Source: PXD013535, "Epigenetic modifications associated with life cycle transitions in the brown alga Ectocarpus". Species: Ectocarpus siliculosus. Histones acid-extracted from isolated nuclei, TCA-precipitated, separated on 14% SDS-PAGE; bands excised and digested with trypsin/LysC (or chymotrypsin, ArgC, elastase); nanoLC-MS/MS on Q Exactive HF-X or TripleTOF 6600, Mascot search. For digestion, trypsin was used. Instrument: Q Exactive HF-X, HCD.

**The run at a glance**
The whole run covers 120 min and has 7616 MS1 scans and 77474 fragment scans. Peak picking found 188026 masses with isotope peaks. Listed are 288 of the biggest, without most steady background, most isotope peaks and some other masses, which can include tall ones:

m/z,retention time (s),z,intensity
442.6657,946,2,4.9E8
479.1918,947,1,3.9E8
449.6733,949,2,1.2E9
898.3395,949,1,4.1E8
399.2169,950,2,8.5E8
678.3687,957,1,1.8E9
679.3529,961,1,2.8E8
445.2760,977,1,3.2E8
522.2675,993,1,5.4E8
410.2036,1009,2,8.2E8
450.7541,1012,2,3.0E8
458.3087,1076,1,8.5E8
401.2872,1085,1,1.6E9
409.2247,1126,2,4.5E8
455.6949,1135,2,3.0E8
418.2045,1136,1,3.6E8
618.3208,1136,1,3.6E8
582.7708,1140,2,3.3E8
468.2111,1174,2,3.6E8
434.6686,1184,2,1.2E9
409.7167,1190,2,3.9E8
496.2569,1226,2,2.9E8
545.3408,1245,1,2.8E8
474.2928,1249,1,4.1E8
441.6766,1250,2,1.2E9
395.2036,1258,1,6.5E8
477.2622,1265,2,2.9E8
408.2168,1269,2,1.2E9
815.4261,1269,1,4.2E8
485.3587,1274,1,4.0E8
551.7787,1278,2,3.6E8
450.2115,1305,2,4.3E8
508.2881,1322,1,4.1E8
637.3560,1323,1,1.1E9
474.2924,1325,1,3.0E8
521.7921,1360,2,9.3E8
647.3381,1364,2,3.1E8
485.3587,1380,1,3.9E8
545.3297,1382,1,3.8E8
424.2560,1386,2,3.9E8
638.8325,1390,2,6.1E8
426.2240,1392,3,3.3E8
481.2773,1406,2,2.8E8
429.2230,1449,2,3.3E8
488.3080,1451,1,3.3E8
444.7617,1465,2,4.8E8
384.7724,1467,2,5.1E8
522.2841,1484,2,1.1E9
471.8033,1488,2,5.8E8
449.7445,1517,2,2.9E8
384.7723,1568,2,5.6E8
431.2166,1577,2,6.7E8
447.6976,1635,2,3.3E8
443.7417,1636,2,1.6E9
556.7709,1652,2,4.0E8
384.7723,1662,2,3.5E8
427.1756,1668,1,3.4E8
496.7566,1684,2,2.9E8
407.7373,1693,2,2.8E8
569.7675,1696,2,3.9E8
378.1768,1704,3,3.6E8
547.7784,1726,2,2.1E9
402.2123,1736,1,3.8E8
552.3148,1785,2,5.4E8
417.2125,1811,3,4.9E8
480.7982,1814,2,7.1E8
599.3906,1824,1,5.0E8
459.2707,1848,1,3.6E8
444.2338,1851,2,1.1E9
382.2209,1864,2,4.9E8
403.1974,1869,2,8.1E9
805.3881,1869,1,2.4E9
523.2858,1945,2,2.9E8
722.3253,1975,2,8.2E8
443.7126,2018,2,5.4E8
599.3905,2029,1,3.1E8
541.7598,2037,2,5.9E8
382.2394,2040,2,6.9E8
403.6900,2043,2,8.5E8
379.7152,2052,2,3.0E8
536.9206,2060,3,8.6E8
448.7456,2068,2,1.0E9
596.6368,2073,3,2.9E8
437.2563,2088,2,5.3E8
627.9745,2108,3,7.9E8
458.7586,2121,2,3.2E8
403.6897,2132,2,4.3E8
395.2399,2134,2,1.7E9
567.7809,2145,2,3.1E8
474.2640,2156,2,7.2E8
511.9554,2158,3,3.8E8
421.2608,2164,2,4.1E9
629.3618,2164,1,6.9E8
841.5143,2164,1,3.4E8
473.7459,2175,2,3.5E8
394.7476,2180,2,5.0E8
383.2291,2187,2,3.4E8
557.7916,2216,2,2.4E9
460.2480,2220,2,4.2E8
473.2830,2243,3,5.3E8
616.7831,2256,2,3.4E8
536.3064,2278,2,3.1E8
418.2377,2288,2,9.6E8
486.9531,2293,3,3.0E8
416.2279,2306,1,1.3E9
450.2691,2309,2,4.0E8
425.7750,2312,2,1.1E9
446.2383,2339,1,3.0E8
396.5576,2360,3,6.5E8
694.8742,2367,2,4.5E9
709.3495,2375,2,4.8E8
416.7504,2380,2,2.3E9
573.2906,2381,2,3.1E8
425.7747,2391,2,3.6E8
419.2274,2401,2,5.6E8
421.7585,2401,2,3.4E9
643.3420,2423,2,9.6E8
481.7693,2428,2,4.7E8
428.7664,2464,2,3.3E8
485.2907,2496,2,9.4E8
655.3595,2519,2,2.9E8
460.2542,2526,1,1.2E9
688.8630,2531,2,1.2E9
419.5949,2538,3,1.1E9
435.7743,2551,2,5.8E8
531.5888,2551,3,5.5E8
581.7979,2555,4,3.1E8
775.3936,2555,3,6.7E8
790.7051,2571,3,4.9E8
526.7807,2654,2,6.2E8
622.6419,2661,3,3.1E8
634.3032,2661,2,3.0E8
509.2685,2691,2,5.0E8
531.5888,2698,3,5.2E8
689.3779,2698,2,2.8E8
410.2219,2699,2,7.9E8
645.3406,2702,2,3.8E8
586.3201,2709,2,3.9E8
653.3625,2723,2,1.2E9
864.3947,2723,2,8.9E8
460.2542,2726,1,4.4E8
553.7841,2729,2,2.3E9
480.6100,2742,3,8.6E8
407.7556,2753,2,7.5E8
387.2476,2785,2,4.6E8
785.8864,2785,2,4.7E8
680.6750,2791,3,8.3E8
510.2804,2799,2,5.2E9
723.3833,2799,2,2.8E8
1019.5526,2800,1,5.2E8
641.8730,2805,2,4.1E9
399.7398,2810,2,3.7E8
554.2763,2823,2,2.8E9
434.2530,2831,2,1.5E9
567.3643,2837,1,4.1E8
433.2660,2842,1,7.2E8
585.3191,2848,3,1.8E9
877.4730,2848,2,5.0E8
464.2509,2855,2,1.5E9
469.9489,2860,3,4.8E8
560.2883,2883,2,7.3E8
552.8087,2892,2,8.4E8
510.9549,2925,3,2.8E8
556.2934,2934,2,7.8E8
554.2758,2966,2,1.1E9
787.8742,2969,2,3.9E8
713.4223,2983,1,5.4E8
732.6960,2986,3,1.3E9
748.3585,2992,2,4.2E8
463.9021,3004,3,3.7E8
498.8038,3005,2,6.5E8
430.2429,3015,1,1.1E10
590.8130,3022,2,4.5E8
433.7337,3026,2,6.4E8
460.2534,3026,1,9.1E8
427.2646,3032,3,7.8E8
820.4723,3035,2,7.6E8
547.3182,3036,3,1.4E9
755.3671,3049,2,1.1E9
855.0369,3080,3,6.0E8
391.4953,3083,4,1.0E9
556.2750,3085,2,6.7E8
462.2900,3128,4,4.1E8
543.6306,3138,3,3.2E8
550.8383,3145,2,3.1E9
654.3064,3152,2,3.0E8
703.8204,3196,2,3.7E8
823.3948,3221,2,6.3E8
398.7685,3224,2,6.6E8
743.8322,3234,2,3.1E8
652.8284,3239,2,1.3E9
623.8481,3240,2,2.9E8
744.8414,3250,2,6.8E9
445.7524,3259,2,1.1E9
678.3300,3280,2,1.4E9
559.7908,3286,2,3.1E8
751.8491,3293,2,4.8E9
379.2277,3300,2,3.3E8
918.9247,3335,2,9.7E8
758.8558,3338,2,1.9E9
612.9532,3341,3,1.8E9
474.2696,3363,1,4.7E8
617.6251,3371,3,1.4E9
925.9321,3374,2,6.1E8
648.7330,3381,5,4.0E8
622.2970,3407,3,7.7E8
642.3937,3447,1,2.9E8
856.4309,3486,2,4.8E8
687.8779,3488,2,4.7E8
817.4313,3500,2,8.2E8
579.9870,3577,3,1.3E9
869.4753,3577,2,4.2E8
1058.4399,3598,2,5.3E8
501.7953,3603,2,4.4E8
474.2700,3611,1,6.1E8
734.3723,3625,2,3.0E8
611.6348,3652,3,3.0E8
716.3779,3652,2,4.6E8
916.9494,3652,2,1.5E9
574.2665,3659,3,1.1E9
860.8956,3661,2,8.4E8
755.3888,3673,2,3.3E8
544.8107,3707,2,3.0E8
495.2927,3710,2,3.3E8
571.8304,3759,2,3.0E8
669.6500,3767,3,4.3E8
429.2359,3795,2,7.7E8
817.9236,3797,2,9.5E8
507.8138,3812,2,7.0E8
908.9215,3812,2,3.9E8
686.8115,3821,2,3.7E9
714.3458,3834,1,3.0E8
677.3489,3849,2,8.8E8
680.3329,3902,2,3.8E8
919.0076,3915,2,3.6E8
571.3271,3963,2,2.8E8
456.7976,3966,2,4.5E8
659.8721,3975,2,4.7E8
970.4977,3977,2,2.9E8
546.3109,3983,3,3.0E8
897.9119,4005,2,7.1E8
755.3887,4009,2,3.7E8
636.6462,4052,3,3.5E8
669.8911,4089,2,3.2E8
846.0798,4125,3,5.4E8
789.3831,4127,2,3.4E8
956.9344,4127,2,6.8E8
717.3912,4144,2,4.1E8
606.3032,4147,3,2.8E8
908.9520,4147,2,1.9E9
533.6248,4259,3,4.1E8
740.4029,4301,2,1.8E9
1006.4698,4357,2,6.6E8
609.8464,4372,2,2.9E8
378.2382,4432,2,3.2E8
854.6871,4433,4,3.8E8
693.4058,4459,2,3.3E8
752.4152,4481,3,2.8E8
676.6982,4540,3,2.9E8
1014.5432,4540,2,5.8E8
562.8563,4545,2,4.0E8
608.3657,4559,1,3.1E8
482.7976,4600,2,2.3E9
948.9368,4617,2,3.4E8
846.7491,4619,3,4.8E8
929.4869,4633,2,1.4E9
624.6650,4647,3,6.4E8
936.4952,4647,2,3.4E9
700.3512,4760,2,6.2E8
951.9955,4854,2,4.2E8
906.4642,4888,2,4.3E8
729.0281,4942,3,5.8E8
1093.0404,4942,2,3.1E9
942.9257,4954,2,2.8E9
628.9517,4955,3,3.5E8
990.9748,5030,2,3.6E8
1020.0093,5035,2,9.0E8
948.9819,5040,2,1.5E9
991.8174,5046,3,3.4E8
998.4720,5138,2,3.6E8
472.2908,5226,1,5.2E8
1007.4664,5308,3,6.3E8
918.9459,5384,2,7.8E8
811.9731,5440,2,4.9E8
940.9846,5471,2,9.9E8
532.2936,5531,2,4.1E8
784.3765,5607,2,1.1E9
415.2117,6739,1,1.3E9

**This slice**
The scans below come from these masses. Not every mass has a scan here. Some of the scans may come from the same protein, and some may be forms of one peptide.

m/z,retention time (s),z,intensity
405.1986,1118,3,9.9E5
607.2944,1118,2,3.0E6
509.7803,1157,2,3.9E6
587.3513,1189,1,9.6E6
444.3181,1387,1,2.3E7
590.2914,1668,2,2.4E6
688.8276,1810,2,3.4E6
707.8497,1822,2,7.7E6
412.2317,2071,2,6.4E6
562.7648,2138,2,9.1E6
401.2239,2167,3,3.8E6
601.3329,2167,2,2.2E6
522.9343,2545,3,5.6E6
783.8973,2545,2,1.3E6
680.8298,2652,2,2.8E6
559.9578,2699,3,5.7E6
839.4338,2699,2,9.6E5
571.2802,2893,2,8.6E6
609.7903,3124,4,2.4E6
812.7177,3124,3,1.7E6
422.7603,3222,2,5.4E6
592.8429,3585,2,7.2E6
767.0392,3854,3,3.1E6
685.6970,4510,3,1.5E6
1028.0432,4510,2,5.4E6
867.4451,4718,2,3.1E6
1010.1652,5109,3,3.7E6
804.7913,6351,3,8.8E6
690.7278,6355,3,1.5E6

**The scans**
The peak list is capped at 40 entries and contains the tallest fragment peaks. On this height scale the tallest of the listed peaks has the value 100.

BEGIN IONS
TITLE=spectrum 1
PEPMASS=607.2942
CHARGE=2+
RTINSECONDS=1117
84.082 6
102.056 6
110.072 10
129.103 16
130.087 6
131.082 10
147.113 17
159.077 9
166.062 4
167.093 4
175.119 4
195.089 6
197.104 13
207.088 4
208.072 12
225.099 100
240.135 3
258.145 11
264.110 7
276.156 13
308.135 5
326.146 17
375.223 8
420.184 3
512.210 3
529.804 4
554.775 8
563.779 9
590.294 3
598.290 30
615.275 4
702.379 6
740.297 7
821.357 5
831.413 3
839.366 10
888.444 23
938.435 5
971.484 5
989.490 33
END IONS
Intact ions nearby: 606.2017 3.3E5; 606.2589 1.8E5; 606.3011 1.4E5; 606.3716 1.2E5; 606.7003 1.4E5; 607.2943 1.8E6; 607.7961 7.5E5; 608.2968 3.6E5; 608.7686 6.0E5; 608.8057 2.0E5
Peak identities: y1 +K at 147.113; y2 +E at 276.156; y3 +V at 375.223; y7 at 702.379; y9 +GE at 888.444; y10 +T at 989.490; y11++ +H at 563.779; b2 +SH at 225.099; b3 +T at 326.146; b5 +GE at 512.210; b8 +GGN at 740.297; b9 +V at 839.366; b9++ at 420.184; b10 +V at 938.435; y1-H2O at 129.103; y1-NH3 at 130.087; y2-H2O at 258.145; y10-H2O at 971.484; y11-H2O++ at 554.775; b2-H2O at 207.088; b3-H2O at 308.135; b9-H2O at 821.357; a2 at 197.104; precursor-H2O++ at 598.290; int TG-CO at 131.082; int TG at 159.077; immonium K-NH3 at 84.082; immonium E at 102.056; immonium H at 110.072
ID: SHTGEGGNVVEK [confident, 99%]

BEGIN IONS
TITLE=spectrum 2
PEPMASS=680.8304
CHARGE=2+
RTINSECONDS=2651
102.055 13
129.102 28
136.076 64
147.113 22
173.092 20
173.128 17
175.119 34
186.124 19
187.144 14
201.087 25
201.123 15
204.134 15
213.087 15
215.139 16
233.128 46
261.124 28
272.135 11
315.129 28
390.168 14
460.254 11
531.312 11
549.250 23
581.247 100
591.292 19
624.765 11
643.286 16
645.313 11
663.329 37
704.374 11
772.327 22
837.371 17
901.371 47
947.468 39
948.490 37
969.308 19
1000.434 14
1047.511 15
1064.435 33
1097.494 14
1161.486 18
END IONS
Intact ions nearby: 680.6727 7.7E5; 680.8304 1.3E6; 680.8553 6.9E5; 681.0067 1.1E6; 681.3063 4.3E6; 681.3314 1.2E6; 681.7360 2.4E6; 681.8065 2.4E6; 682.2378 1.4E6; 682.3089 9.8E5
Peak identities: y1 +K at 147.113; y2 +G at 204.134; y4 +QQ at 460.254; y5 +M at 591.292; y6 +L at 704.374; y8 +DQ at 947.468; y11++ +ENV at 645.313; b2 +AE at 201.087; b3 +N at 315.129; y1-H2O at 129.102; y2-H2O at 186.124; a2 at 173.092; immonium E at 102.055
ID: AENVDQLMQQGK [confident, 99%]

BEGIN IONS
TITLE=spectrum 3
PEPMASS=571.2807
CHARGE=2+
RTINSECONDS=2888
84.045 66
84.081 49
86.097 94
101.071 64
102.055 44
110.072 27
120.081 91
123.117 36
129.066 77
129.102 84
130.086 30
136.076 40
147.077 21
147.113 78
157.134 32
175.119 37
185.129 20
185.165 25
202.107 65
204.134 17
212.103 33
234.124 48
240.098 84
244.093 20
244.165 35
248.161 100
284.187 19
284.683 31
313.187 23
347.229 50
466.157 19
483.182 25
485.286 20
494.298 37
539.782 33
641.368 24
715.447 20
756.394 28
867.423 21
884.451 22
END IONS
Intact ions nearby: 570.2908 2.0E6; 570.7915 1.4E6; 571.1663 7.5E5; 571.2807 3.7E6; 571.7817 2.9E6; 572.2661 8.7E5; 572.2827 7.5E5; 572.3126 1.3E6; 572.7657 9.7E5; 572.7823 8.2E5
Peak identities: y1 +K at 147.113; y2 +T at 248.161; y3 +V at 347.229; y4 +F at 494.298; y5 +F at 641.368; y6 +D at 756.394; y7 +Q at 884.451; y1-H2O at 129.102; y1-NH3 at 130.086; y7-NH3 at 867.423; b2-H2O at 240.098; b4-H2O at 483.182; a1 at 102.055; immonium E-H2O at 84.045; immonium K-NH3 at 84.081; immonium Q at 101.071; immonium F at 120.081
ID: EQQDFFVTK [confident, 99%]

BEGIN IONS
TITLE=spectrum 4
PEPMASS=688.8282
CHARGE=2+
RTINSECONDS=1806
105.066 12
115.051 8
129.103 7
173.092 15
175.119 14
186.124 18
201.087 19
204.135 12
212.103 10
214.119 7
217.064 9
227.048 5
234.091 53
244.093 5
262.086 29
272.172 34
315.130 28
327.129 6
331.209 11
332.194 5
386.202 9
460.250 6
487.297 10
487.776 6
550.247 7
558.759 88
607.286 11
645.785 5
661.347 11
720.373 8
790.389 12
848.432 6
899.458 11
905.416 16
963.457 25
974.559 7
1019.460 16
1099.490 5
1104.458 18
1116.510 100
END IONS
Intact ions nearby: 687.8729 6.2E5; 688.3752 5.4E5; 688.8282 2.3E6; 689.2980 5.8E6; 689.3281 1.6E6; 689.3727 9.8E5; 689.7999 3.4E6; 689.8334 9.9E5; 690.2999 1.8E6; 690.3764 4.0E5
Against scan 2, this peptide measures about 16.00 Da heavier. The peaks in common include that scan's b2, b3, y2 and y4. Shifted by that mass: that scan's y5 to 607.286, y6 to 720.373, y8 to 963.457.
Peak identities: y2 +GK at 204.135; y3 +Q at 332.194; y4 +Q at 460.250; y5 +M(ox) at 607.286; y6 +L at 720.373; y7 +Q at 848.432; y8 +D at 963.457; b2 +AE at 201.087; b3 +N at 315.130; y1-H2O at 129.103; y2-H2O at 186.124; y8-CH4SO at 899.458; a2 at 173.092
ID: AENVDQLM(ox)QQGK [confident, 99%]

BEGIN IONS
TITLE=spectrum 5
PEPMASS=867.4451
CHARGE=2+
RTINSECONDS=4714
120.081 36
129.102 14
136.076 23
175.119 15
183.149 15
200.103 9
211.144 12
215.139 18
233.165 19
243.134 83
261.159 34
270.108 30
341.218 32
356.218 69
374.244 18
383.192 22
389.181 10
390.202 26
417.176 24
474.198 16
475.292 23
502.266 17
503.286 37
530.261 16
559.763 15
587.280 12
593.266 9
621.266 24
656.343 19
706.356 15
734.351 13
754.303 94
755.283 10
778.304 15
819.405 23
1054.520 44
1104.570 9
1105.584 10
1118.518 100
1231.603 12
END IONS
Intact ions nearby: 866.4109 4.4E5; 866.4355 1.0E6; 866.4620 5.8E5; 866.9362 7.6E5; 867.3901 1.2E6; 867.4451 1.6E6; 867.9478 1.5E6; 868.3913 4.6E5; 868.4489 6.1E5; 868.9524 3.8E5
Peak identities: y3 +PPK at 341.218; y6 +PM(ox)A at 656.343; y7 +Y at 819.405; y10 +PSD at 1118.518; y10++ at 559.763; y11 +L at 1231.603; b2 +LE at 243.134; b3 +L at 356.218; b4 +F at 503.286; y1-H2O at 129.102; y10-CH4SO at 1054.520; a2 at 215.139; a4 at 475.292; int LP-CO at 183.149; int LP at 211.144; int LF-CO at 233.165; int LF at 261.159; int LFL at 374.244; int ELF at 390.202; immonium F at 120.081; immonium Y at 136.076
ID: LELFLPSDYPM(ox)APPK [confident, 99%]

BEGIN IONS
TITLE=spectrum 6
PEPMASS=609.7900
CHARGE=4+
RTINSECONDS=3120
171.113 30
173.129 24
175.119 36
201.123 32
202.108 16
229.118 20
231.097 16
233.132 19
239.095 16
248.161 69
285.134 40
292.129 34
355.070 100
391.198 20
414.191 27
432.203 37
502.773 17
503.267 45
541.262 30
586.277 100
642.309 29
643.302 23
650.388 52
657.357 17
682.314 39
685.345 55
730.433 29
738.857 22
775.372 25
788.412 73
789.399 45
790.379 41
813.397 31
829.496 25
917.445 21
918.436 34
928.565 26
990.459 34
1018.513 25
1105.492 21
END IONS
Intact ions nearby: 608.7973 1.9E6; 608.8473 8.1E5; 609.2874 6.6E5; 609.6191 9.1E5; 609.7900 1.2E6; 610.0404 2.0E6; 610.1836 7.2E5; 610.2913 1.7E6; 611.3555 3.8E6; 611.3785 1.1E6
Peak identities: y2 +TK at 248.161; y7 at 788.412; y9 +TE at 1018.513; y12++ +SEE at 682.314; y13++ +L at 738.857; b2 +HF at 285.134; b3 +F at 432.203; b5 +PG at 586.277; b6 +V at 685.345; b7 +Q at 813.397; b3-H2O at 414.191; int PEKAD at 541.262; int PEKADT at 642.309
ID: HFFPGVQM(ox)LSEETEPEKADTK [confident, 99%]

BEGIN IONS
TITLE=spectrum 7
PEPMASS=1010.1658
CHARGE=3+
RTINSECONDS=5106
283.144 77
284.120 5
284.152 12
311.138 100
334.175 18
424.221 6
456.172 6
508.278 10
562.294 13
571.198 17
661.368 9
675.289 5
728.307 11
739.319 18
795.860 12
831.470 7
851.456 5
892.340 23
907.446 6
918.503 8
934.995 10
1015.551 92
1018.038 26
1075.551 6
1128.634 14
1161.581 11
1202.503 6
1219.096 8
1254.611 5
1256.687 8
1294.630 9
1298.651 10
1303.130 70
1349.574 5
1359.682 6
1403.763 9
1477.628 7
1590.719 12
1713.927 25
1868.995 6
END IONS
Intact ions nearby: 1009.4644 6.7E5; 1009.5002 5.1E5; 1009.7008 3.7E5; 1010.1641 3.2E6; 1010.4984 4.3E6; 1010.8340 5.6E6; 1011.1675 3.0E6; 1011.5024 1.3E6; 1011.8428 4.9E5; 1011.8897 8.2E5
Peak identities: y6 at 562.294; y7 +V at 661.368; y9 +GL at 831.470; y10 +S at 918.503; y11 +P at 1015.551; y11++ at 508.278; y12 +L at 1128.634; y13 +Q at 1256.687; y14 +F at 1403.763; y17 +PNV at 1713.927; y20++ +PSH at 1018.038; y21++ +D at 1075.551; y23++ +GD at 1161.581; y24++ +D at 1219.096; y25++ +A at 1254.611; y26++ +P at 1303.130; y27++ +I at 1359.682; b2 +YF at 311.138; b3 +I at 424.221; y26-NH3++ at 1294.630; a2 at 283.144; int PADGD at 456.172; int PADGDD at 571.198
ID: YFIPADGDDPSHPNVFQLPSGLVGSGSVR [confident, 99%]

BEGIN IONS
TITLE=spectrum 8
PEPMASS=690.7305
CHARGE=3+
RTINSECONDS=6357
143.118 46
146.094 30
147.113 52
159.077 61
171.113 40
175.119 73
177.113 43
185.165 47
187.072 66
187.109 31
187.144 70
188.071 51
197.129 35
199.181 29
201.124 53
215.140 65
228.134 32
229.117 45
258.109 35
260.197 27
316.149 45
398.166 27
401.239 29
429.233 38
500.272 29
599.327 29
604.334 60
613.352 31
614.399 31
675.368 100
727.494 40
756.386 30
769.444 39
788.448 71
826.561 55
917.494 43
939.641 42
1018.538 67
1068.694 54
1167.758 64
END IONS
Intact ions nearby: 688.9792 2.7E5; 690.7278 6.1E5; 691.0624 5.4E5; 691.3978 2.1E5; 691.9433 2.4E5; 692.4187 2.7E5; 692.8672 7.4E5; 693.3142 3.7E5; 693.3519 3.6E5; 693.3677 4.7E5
Peak identities: y1 +K at 147.113; y2 +I at 260.197; y5 +SQE at 604.334; y6 +A at 675.368; y7 +L at 788.448; y8 +E at 917.494; y9 +T at 1018.538; b2 +LS at 201.124; b3 +D at 316.149; b4 +L at 429.233; b6 +IA at 613.352; b8 +VG at 769.444; y4-NH3 at 500.272; a4 at 401.239; int AVG at 228.134
ID: LSDLIAVGLGLTELASQEIK [confident, 99%]

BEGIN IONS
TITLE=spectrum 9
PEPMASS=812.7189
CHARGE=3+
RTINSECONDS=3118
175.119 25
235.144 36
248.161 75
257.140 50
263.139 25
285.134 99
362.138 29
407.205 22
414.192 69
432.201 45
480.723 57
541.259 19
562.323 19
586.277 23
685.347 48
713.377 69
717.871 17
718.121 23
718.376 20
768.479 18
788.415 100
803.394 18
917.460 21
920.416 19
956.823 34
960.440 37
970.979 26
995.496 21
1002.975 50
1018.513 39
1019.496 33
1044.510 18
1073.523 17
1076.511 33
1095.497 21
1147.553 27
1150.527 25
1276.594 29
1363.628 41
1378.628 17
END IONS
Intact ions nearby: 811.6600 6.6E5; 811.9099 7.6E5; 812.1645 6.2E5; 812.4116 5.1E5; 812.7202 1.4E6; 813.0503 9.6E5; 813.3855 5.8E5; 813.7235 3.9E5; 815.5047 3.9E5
The same neutral mass as scan 6, in a different charge state and at about the same time. Shared peaks include scan 6's b2, b3, b5, b6, y2, y7 and y9.
Peak identities: y2 +TK at 248.161; y5 +KAD at 562.323; y7 +PE at 788.415; y8 +E at 917.460; y9 +T at 1018.513; y10 +E at 1147.553; y11 +E at 1276.594; y12 +S at 1363.628; y18++ at 1002.975; y19++ +F at 1076.511; b2 +HF at 285.134; b3 +F at 432.201; b5 +PG at 586.277; b6 +V at 685.347; b7++ +Q at 407.205; b8 +M(ox) at 960.440; b8++ at 480.723; b9 +L at 1073.523; y18-CH4SO++ at 970.979; y19-CH4SO++ at 1044.510; b3-H2O at 414.192; a2 at 257.140; int PEKAD at 541.259
ID: HFFPGVQM(ox)LSEETEPEKADTK [confident, 99%]

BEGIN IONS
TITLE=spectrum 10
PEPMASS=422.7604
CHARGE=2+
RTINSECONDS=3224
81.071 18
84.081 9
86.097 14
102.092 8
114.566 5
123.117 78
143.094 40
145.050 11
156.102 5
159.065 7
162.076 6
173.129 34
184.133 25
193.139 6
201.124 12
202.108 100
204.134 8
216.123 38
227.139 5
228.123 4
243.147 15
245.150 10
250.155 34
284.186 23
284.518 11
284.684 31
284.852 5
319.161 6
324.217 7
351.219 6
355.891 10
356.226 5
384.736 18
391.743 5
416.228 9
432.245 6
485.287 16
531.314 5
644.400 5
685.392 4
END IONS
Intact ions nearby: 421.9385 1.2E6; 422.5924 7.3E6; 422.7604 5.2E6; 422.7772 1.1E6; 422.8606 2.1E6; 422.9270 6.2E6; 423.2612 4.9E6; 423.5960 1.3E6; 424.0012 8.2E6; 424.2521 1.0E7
Peak identities: y2 +GK at 204.134; y3 +D at 319.161; y4 +L at 432.245; y5 +V at 531.314; y6 +L at 644.400; b2 +SL at 201.124; a2 at 173.129; immonium K-NH3 at 84.081; immonium L/I at 86.097
ID: SLLVLDGK [fairly confident, 90%]

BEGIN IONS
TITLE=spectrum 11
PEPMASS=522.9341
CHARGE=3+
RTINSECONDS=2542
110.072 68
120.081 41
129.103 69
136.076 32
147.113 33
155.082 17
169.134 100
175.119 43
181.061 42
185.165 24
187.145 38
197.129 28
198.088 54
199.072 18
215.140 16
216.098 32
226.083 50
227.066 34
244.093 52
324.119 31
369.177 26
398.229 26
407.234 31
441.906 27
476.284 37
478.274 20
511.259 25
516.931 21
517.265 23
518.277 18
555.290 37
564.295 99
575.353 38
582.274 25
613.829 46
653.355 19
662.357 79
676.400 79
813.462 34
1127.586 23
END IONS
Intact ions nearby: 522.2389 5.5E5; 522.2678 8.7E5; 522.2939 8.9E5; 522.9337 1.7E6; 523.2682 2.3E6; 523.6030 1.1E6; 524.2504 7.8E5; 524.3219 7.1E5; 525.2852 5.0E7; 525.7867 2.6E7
Peak identities: y1 +R at 175.119; y4 +TIS at 476.284; y5 +V at 575.353; y6 +T at 676.400; y7 +H at 813.462; y7++ at 407.234; y9++ +AA at 478.274; y11 +GD at 1127.586; y11++ at 564.295; y12++ +V at 613.829; y13++ +P at 662.357; y13+++ at 441.906; b2 +QD at 244.093; y7-H2O++ at 398.229; y11-H2O++ at 555.290; y13-H2O++ at 653.355; b2-H2O at 226.083; b2-NH3 at 227.066; b3-NH3 at 324.119; a2 at 216.098; precursor-H2O+++ at 516.931; precursor-NH3+++ at 517.265; int PV-CO at 169.134; int TI-CO at 187.145; int PV at 197.129; int TI at 215.140; int DPVG at 369.177; immonium H at 110.072
ID: QDPVGDAAHTVTISR [confident, 99%]

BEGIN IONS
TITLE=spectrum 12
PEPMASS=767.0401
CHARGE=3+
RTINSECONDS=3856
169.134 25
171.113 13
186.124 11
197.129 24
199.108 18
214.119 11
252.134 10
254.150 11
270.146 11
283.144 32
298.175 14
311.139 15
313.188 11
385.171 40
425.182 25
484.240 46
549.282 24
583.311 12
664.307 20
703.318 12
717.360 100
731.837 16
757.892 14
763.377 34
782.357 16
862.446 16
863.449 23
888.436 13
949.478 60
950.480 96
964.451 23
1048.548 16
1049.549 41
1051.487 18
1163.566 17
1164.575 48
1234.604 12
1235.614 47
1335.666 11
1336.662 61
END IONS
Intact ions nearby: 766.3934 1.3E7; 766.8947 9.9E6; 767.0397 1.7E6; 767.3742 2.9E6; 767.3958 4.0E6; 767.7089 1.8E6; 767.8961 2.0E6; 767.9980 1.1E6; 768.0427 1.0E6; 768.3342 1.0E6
Peak identities: y8 at 964.451; y9 +S at 1051.487; y12++ +PEQ at 703.318; y13++ +G at 731.837; y14++ +T at 782.357; y16++ +VI at 888.436; b2 +YF at 311.139; b3 +N at 425.182; b12 at 1335.666; a2 at 283.144
ID: YFNVVITGPEQSPYEHGSFK [fairly confident, 90%]
Likely also present: VPTADVSVVDLTC(cam)R (2+), giving b2 at 197.129; b3 at 298.175; b5 at 484.240; y4 at 549.282; b6 at 583.311; y5 at 664.307; y6 at 763.377; y7 at 862.446; y8 at 949.478; y9 at 1048.548; y10 at 1163.566; y11 at 1234.604

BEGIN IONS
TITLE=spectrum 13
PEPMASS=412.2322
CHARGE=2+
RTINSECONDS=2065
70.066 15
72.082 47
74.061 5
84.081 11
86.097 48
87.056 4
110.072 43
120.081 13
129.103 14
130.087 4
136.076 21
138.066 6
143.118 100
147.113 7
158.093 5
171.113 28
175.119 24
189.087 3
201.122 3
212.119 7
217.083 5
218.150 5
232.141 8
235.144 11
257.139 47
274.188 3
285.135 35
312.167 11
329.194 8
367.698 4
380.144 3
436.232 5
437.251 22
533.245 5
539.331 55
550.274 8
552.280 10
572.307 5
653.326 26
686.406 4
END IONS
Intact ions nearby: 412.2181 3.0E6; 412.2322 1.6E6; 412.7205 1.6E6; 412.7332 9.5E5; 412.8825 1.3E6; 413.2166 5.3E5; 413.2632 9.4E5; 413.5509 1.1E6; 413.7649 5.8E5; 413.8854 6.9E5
Peak identities: y1 +R at 175.119; y2 +G at 232.141; y3 +P at 329.194; y5 +PL at 539.331; y6 +F at 686.406; b2 +HF at 285.135; y1-NH3 at 158.093; y3-NH3 at 312.167; a2 at 257.139; immonium P at 70.066; immonium L/I at 86.097; immonium H at 110.072; immonium F at 120.081
ID: HFPLPGR [confident, 99%]

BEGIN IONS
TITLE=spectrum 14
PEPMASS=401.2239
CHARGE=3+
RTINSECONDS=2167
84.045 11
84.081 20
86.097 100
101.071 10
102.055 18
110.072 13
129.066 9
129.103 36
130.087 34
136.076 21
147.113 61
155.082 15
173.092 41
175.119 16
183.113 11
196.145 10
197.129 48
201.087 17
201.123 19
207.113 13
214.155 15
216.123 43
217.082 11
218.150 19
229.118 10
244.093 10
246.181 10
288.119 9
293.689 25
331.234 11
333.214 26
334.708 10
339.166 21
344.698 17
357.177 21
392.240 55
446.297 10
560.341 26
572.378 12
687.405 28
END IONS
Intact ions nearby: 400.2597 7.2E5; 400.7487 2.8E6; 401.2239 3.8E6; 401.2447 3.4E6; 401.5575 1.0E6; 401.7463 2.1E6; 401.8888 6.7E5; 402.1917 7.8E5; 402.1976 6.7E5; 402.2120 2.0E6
Peak identities: y1 +K at 147.113; y3 +AI at 331.234; y6++ +HVT at 334.708; b2 +AE at 201.087; y1-H2O at 129.103; y1-NH3 at 130.087; a2 at 173.092; immonium E-H2O at 84.045; immonium K-NH3 at 84.081; immonium L/I at 86.097; immonium E at 102.055; immonium H at 110.072; immonium Y at 136.076
ID: AEAYVHVTAIK [fairly confident, 90%]

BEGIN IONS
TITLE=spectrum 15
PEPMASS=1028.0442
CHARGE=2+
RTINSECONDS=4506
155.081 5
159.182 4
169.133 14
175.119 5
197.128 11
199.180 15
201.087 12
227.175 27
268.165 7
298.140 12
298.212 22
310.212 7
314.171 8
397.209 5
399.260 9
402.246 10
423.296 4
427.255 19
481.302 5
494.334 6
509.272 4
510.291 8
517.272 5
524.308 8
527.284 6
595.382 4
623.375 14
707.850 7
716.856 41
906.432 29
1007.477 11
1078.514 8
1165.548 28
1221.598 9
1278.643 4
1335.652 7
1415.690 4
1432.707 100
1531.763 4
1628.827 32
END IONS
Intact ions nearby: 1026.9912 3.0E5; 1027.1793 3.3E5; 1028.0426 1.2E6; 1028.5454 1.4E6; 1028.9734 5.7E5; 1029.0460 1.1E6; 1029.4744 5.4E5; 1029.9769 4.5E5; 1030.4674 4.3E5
Peak identities: y1 +R at 175.119; y3 +NL at 402.246; y4 +D at 517.272; y7 +PYE at 906.432; y8 +T at 1007.477; y9 +A at 1078.514; y10 +S at 1165.548; y11 +I at 1278.643; y12 +G at 1335.652; y13 +P at 1432.707; y13++ at 716.856; y14 +V at 1531.763; y15 +P at 1628.827; b2 +LL at 227.175; b3 +A at 298.212; b4 +E at 427.255; b5 +P at 524.308; b6 +V at 623.375; y13-NH3 at 1415.690; y13-H2O++ at 707.850; a2 at 199.180; a4 at 399.260; a6 at 595.382; int PG at 155.081; int PV-CO at 169.133; int PV at 197.128; int AE at 201.087; int PGI at 268.165; int AEP at 298.140; int LAE at 314.171; int AEPV at 397.209; int PGISAT at 527.284
ID: LLAEPVPGISATPYEDNLR [confident, 99%]

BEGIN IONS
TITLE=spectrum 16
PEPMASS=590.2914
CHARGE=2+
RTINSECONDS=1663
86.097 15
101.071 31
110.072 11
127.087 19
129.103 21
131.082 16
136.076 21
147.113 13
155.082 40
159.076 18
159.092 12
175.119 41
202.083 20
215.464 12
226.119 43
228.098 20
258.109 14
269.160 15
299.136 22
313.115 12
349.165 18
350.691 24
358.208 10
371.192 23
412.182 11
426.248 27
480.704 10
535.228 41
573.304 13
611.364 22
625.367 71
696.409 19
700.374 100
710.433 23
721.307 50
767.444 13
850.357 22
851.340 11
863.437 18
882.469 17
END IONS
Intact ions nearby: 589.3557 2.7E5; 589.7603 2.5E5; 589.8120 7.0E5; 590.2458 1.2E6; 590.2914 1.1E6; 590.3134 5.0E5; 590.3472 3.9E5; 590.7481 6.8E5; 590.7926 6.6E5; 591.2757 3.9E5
Peak identities: y1 +R at 175.119; y6 at 700.374; y6++ at 350.691; y7 +Y at 863.437; b2 +AS at 159.076; b3-H2O at 228.098; b4-H2O at 299.136; a2 at 131.082; immonium Q at 101.071; immonium Y at 136.076
ID: ASSAYPQVSNR [fairly confident, 90%]
Likely also present: GPAADAAPPAAAAK (2+), giving y1 at 147.113; b2 at 155.082; b3 at 226.119; b5 at 412.182; y7 at 625.367; y8 at 696.409; y9 at 767.444; y10 at 882.469

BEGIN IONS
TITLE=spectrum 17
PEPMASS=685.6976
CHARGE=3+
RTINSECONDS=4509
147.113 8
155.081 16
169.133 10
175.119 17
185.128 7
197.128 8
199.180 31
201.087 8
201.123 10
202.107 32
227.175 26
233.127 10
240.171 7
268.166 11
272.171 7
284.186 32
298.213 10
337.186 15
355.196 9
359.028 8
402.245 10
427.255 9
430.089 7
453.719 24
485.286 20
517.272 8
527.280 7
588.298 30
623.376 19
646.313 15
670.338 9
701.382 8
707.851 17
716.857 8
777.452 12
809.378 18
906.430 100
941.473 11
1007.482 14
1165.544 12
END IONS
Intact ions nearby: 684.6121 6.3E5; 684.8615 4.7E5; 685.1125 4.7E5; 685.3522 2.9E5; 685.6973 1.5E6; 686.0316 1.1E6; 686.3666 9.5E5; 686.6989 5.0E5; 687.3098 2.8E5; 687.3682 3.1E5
Same neutral mass as scan 15, at another charge and at about the same time. Shared peaks include that scan's b6, y1, y3, y4, y7, y8, y10 and y13++.
Peak identities: y1 +R at 175.119; y3 +NL at 402.245; y4 +D at 517.272; y5 +E at 646.313; y6 +Y at 809.378; y7 +P at 906.430; y7++ at 453.719; y8 +T at 1007.482; y10 +SA at 1165.544; y13++ +PGI at 716.857; b2 +LL at 227.175; b3 +A at 298.213; b4 +E at 427.255; b6 +PV at 623.376; b8 +PG at 777.452; y13-H2O++ at 707.851; a2 at 199.180; int PG at 155.081; int PV-CO at 169.133; int LA at 185.128; int PV at 197.128; int AE at 201.087; int IS at 201.123; int PGI at 268.166; int PGIS at 355.196; int PGISAT at 527.280
ID: LLAEPVPGISATPYEDNLR [confident, 99%]

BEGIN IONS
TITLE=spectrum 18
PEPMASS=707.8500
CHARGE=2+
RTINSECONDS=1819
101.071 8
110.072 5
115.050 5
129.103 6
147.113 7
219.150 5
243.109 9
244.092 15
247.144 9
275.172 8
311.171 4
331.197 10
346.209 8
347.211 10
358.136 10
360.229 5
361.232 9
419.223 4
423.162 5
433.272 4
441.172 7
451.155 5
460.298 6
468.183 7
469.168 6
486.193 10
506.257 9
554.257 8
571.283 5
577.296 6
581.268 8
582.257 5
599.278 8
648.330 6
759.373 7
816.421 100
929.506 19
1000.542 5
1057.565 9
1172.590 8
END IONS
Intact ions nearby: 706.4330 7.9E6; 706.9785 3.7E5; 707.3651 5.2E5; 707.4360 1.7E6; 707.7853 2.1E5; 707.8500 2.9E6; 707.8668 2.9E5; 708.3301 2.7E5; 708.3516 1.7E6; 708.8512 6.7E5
Peak identities: y1 +K at 147.113; y5 at 419.223; y6 +S at 506.257; y7 +A at 577.296; y8 +A at 648.330; y10 +PA at 816.421; y11 +L at 929.506; y12 +A at 1000.542; y13 +G at 1057.565; y14 +D at 1172.590; b2 +GG at 115.050; b3 +Q at 243.109; b4 +D at 358.136; b6 +GA at 486.193; b7 +L at 599.278; y1-H2O at 129.103; b6-H2O at 468.183; b6-NH3 at 469.168; b7-H2O at 581.268; b7-NH3 at 582.257; a7 at 571.283; int QD at 244.092; int PAAA at 311.171; immonium Q at 101.071
ID: GGQDGALPAAASGGSAK [confident, 99%]

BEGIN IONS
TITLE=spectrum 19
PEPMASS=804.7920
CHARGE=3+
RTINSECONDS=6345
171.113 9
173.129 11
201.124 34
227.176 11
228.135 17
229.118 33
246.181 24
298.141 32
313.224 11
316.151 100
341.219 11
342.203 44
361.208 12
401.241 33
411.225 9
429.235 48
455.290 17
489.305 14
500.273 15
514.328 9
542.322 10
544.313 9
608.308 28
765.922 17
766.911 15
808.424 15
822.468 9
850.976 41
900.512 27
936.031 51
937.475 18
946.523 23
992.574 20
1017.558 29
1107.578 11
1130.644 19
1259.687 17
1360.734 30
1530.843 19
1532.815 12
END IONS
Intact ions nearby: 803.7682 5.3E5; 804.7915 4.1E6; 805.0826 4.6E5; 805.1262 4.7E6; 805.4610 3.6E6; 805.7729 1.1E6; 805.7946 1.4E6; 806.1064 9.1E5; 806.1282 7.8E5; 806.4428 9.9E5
Against scan 8, the neutral mass is about 342.18 Da heavier. The peaks in common include that scan's b2, b3 and b4. Shifted by that mass: that scan's y1 to 489.305 (y4 here), y5 to 946.523 (y8 here), y6 to 1017.558 (y9 here), y7 to 1130.644 (y10 here), y8 to 1259.687 (y11 here).
Peak identities: y2 +VK at 246.181; y3 +D at 361.208; y4 +K at 489.305; y8 at 946.523; y9 +A at 1017.558; y10 +L at 1130.644; y11 +E at 1259.687; y12 +T at 1360.734; y14 +GL at 1530.843; y14++ at 765.922; y15++ +L at 822.468; y16++ +G at 850.976; y17++ +V at 900.512; y18++ +A at 936.031; y19++ +I at 992.574; b2 +LS at 201.124; b3 +D at 316.151; b4 +L at 429.235; b5 +I at 542.322; y9-H2O++ at 500.273; b3-H2O at 298.141; b4-H2O at 411.225; a2 at 173.129; a4 at 401.241; a5 at 514.328; int AV at 171.113; int LI at 227.176; int AVG at 228.135; int IAVG at 341.219
ID: LSDLIAVGLGLTELASQEIKDVK [confident, 99%]
Likely also present: DLLLLDVTPLSQGIETVGGVM(ox)TK (3+), giving b2 at 229.118; b3 at 342.203; b4 at 455.290; y6 at 608.308; y8 at 808.424; y11 at 1107.578

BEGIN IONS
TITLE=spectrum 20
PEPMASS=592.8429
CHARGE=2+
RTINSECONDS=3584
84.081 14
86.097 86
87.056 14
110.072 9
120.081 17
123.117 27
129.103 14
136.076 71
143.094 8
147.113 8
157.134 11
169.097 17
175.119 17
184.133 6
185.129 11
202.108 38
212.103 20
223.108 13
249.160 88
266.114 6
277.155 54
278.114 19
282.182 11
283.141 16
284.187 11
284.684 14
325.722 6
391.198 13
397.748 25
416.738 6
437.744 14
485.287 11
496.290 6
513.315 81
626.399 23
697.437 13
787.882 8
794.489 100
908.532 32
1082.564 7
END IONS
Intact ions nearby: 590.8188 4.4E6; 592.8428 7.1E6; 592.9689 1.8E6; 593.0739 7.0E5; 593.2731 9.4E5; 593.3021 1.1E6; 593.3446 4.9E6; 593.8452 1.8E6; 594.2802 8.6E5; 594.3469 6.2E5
Peak identities: y1 +R at 175.119; y5 at 513.315; y6 +L at 626.399; y7 +A at 697.437; y8 +P at 794.489; y8++ at 397.748; y9 +N at 908.532; b2 +LY at 277.155; b3 +N at 391.198; y5-NH3 at 496.290; a2 at 249.160; int AL-CO at 157.134; int PA at 169.097; int AL at 185.129; int NP at 212.103; int YN at 278.114; int PAL at 282.182; int NPA at 283.141; immonium L/I at 86.097; immonium N at 87.056; immonium Y at 136.076
ID: LYNPALPAGLR [confident, 99%]

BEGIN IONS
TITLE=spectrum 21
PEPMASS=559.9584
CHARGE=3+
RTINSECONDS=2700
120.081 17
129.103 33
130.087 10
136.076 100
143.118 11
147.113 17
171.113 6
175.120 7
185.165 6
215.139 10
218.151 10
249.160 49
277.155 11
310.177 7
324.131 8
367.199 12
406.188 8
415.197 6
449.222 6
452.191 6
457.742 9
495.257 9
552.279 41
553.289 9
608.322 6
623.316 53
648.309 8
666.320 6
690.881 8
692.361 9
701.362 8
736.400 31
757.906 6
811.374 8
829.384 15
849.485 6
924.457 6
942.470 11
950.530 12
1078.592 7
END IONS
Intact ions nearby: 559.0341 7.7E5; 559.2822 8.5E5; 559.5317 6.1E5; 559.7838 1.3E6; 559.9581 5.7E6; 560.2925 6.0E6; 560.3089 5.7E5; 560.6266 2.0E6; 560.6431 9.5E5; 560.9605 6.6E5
Peak identities: y1 +K at 147.113; y2 +Y at 310.177; y3 +G at 367.199; y5 +GA at 495.257; y6 +G at 552.279; y7 +A at 623.316; y8 +L at 736.400; y9 +L at 849.485; y10 +T at 950.530; y11 +Q at 1078.592; y14++ +EGH at 701.362; y15++ +L at 757.906; b2 +YL at 277.155; b7 at 829.384; b7++ at 415.197; b8 +L at 942.470; y1-H2O at 129.103; y1-NH3 at 130.087; y14-H2O++ at 692.361; b7-H2O at 811.374; b7-H2O++ at 406.188; b8-H2O at 924.457; a2 at 249.160; int TL at 215.139; int EGH at 324.131; int EGHQ at 452.191; immonium Y at 136.076
ID: YLEGHQTLLAGGAGYK [confident, 99%]

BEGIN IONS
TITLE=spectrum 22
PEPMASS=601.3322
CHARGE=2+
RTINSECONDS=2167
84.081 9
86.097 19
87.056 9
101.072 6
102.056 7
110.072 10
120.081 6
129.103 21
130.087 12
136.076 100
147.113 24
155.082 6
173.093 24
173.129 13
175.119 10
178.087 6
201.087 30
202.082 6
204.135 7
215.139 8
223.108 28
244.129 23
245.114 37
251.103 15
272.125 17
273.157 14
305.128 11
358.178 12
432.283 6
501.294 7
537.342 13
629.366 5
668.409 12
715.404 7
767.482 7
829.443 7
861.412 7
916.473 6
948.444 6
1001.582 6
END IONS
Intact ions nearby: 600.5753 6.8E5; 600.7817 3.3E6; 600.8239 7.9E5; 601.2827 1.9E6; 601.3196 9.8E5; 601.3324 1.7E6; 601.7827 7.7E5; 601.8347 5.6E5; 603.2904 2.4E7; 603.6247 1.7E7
Peak identities: y1 +K at 147.113; y4 +TAI at 432.283; y6 +HV at 668.409; y7 +V at 767.482; y9 +AY at 1001.582; y9++ at 501.294; b2 +AE at 201.087; b3 +A at 272.125; y1-H2O at 129.103; y1-NH3 at 130.087; a2 at 173.093; a3 at 244.129; immonium K-NH3 at 84.081; immonium L/I at 86.097; immonium E at 102.056; immonium H at 110.072; immonium Y at 136.076
ID: AEAYVHVTAIK [confident, 99%]

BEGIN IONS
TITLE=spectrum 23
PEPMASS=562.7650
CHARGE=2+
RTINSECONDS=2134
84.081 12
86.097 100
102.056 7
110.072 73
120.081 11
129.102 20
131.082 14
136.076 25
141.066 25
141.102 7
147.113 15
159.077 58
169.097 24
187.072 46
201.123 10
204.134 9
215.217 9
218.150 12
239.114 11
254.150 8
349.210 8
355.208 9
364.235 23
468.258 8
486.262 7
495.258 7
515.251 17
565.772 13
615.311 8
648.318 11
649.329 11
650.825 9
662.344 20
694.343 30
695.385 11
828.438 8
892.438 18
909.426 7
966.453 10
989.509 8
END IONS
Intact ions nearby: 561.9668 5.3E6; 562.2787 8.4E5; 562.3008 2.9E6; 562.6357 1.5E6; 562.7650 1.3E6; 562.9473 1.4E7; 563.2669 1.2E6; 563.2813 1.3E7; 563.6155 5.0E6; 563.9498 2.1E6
Peak identities: y1 +K at 147.113; y2 +G at 204.134; y6 at 648.318; y9 +GGF at 909.426; y10 +G at 966.453; b2 +AS at 159.077; y1-H2O at 129.102; b2-H2O at 141.066; a2 at 131.082; immonium K-NH3 at 84.081; immonium L/I at 86.097; immonium E at 102.056; immonium F at 120.081
ID: ASGGGFSDIEGK [fairly confident, 90%]
Likely also present: ILHPAYPGSVYHTTK (3+), giving y3 at 349.210; b3 at 364.235; y5 at 649.329; b6 at 695.385; y9 at 989.509

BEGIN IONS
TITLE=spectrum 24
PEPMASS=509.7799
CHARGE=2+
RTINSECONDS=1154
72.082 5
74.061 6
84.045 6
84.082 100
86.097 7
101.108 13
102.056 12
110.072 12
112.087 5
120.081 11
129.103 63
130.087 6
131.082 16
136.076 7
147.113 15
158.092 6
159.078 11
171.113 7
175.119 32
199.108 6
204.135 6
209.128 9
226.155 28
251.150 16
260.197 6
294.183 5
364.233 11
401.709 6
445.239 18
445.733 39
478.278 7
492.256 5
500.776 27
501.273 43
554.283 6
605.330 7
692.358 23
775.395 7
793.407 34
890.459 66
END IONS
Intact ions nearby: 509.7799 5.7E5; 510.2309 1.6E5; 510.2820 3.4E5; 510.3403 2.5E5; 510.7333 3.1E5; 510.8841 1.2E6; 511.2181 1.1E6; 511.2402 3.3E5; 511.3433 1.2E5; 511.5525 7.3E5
Peak identities: y1 +R at 175.119; y5 at 605.330; y6 +S at 692.358; y7 +T at 793.407; y8 +P at 890.459; y8++ at 445.733; b2 +KP at 226.155; b5 +TSS at 501.273; y1-NH3 at 158.092; y7-H2O at 775.395; b2-NH3 at 209.128; b4-NH3++ at 199.108; a1 at 101.108; precursor-H2O++ at 500.776; immonium T at 74.061; immonium E-H2O at 84.045; immonium K-NH3 at 84.082; immonium L/I at 86.097; immonium E at 102.056; immonium R-NH3 at 112.087
ID: KPTSSELTR [confident, 99%]

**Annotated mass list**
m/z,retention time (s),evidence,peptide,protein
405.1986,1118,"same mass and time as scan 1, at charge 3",SHTGEGGNVVEK,inositol-phosphate phosphatase (D8LQJ2)
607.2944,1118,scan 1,SHTGEGGNVVEK,inositol-phosphate phosphatase (D8LQJ2)
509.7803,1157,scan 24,KPTSSELTR,NUO10
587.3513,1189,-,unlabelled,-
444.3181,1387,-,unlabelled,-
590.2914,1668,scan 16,ASSAYPQVSNR,inositol-phosphate phosphatase (D8LQJ2)
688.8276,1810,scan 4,AENVDQLM(ox)QQGK,NUO10
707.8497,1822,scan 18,GGQDGALPAAASGGSAK,inositol-phosphate phosphatase (D8LQJ2)
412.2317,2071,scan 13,HFPLPGR,DIX domain-containing protein (D8LR97)
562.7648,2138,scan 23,ASGGGFSDIEGK,inositol-phosphate phosphatase (D8LQJ2)
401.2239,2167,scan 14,AEAYVHVTAIK,inositol-phosphate phosphatase (D8LQJ2)
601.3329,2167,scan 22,AEAYVHVTAIK,inositol-phosphate phosphatase (D8LQJ2)
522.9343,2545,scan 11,QDPVGDAAHTVTISR,inositol-phosphate phosphatase (D8LQJ2)
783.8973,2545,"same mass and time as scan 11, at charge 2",QDPVGDAAHTVTISR,inositol-phosphate phosphatase (D8LQJ2)
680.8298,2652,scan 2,AENVDQLMQQGK,NUO10
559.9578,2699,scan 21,YLEGHQTLLAGGAGYK,inositol-phosphate phosphatase (D8LQJ2)
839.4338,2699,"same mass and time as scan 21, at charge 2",YLEGHQTLLAGGAGYK,inositol-phosphate phosphatase (D8LQJ2)
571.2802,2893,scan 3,EQQDFFVTK,inositol-phosphate phosphatase (D8LQJ2)
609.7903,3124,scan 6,HFFPGVQM(ox)LSEETEPEKADTK,inositol-phosphate phosphatase (D8LQJ2)
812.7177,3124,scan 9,HFFPGVQM(ox)LSEETEPEKADTK,inositol-phosphate phosphatase (D8LQJ2)
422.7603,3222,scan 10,SLLVLDGK,inositol-phosphate phosphatase (D8LQJ2)
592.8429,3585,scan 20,LYNPALPAGLR,inositol-phosphate phosphatase (D8LQJ2)
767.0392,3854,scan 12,YFNVVITGPEQSPYEHGSFK,E2 ubiquitin-conjugating enzyme (D8LS01)
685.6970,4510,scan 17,LLAEPVPGISATPYEDNLR,E2 ubiquitin-conjugating enzyme (D8LS01)
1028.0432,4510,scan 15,LLAEPVPGISATPYEDNLR,E2 ubiquitin-conjugating enzyme (D8LS01)
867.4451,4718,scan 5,LELFLPSDYPM(ox)APPK,E2 ubiquitin-conjugating enzyme (D8LS01)
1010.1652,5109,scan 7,YFIPADGDDPSHPNVFQLPSGLVGSGSVR,DIX domain-containing protein (D8LR97)
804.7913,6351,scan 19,LSDLIAVGLGLTELASQEIKDVK,inositol-phosphate phosphatase (D8LQJ2)
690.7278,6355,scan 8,LSDLIAVGLGLTELASQEIK,inositol-phosphate phosphatase (D8LQJ2)

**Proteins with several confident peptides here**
- Scans 1, 3, 6, 8, 9, 10, 11, 14, 16, 18, 19, 20, 21, 22 and 23: 13 peptides of inositol-phosphate phosphatase (Esi_0006_0139, D8LQJ2). These scans cover residues 3-13, 55-94, 132-163, 244-305, 318-329 and 357-365 of its 371 residues.
- Scans 2, 4 and 24: 2 peptides of NUO10 homolog, NADH dehydrogenase (Ubiquinone) subunit 10 (NUO10, D8LIF1). These scans cover residues 49-69 of its 225 residues.
- Scans 5, 12, 15 and 17: 3 peptides of E2 ubiquitin-conjugating enzyme (Esi_0007_0052, D8LS01). These scans cover residues 17-70 of its 174 residues.
- Scans 7 and 13: 2 peptides of DIX domain-containing protein (Esi_0064_0044, D8LR97). These scans cover residues 4-32 and 39-45 of its 241 residues.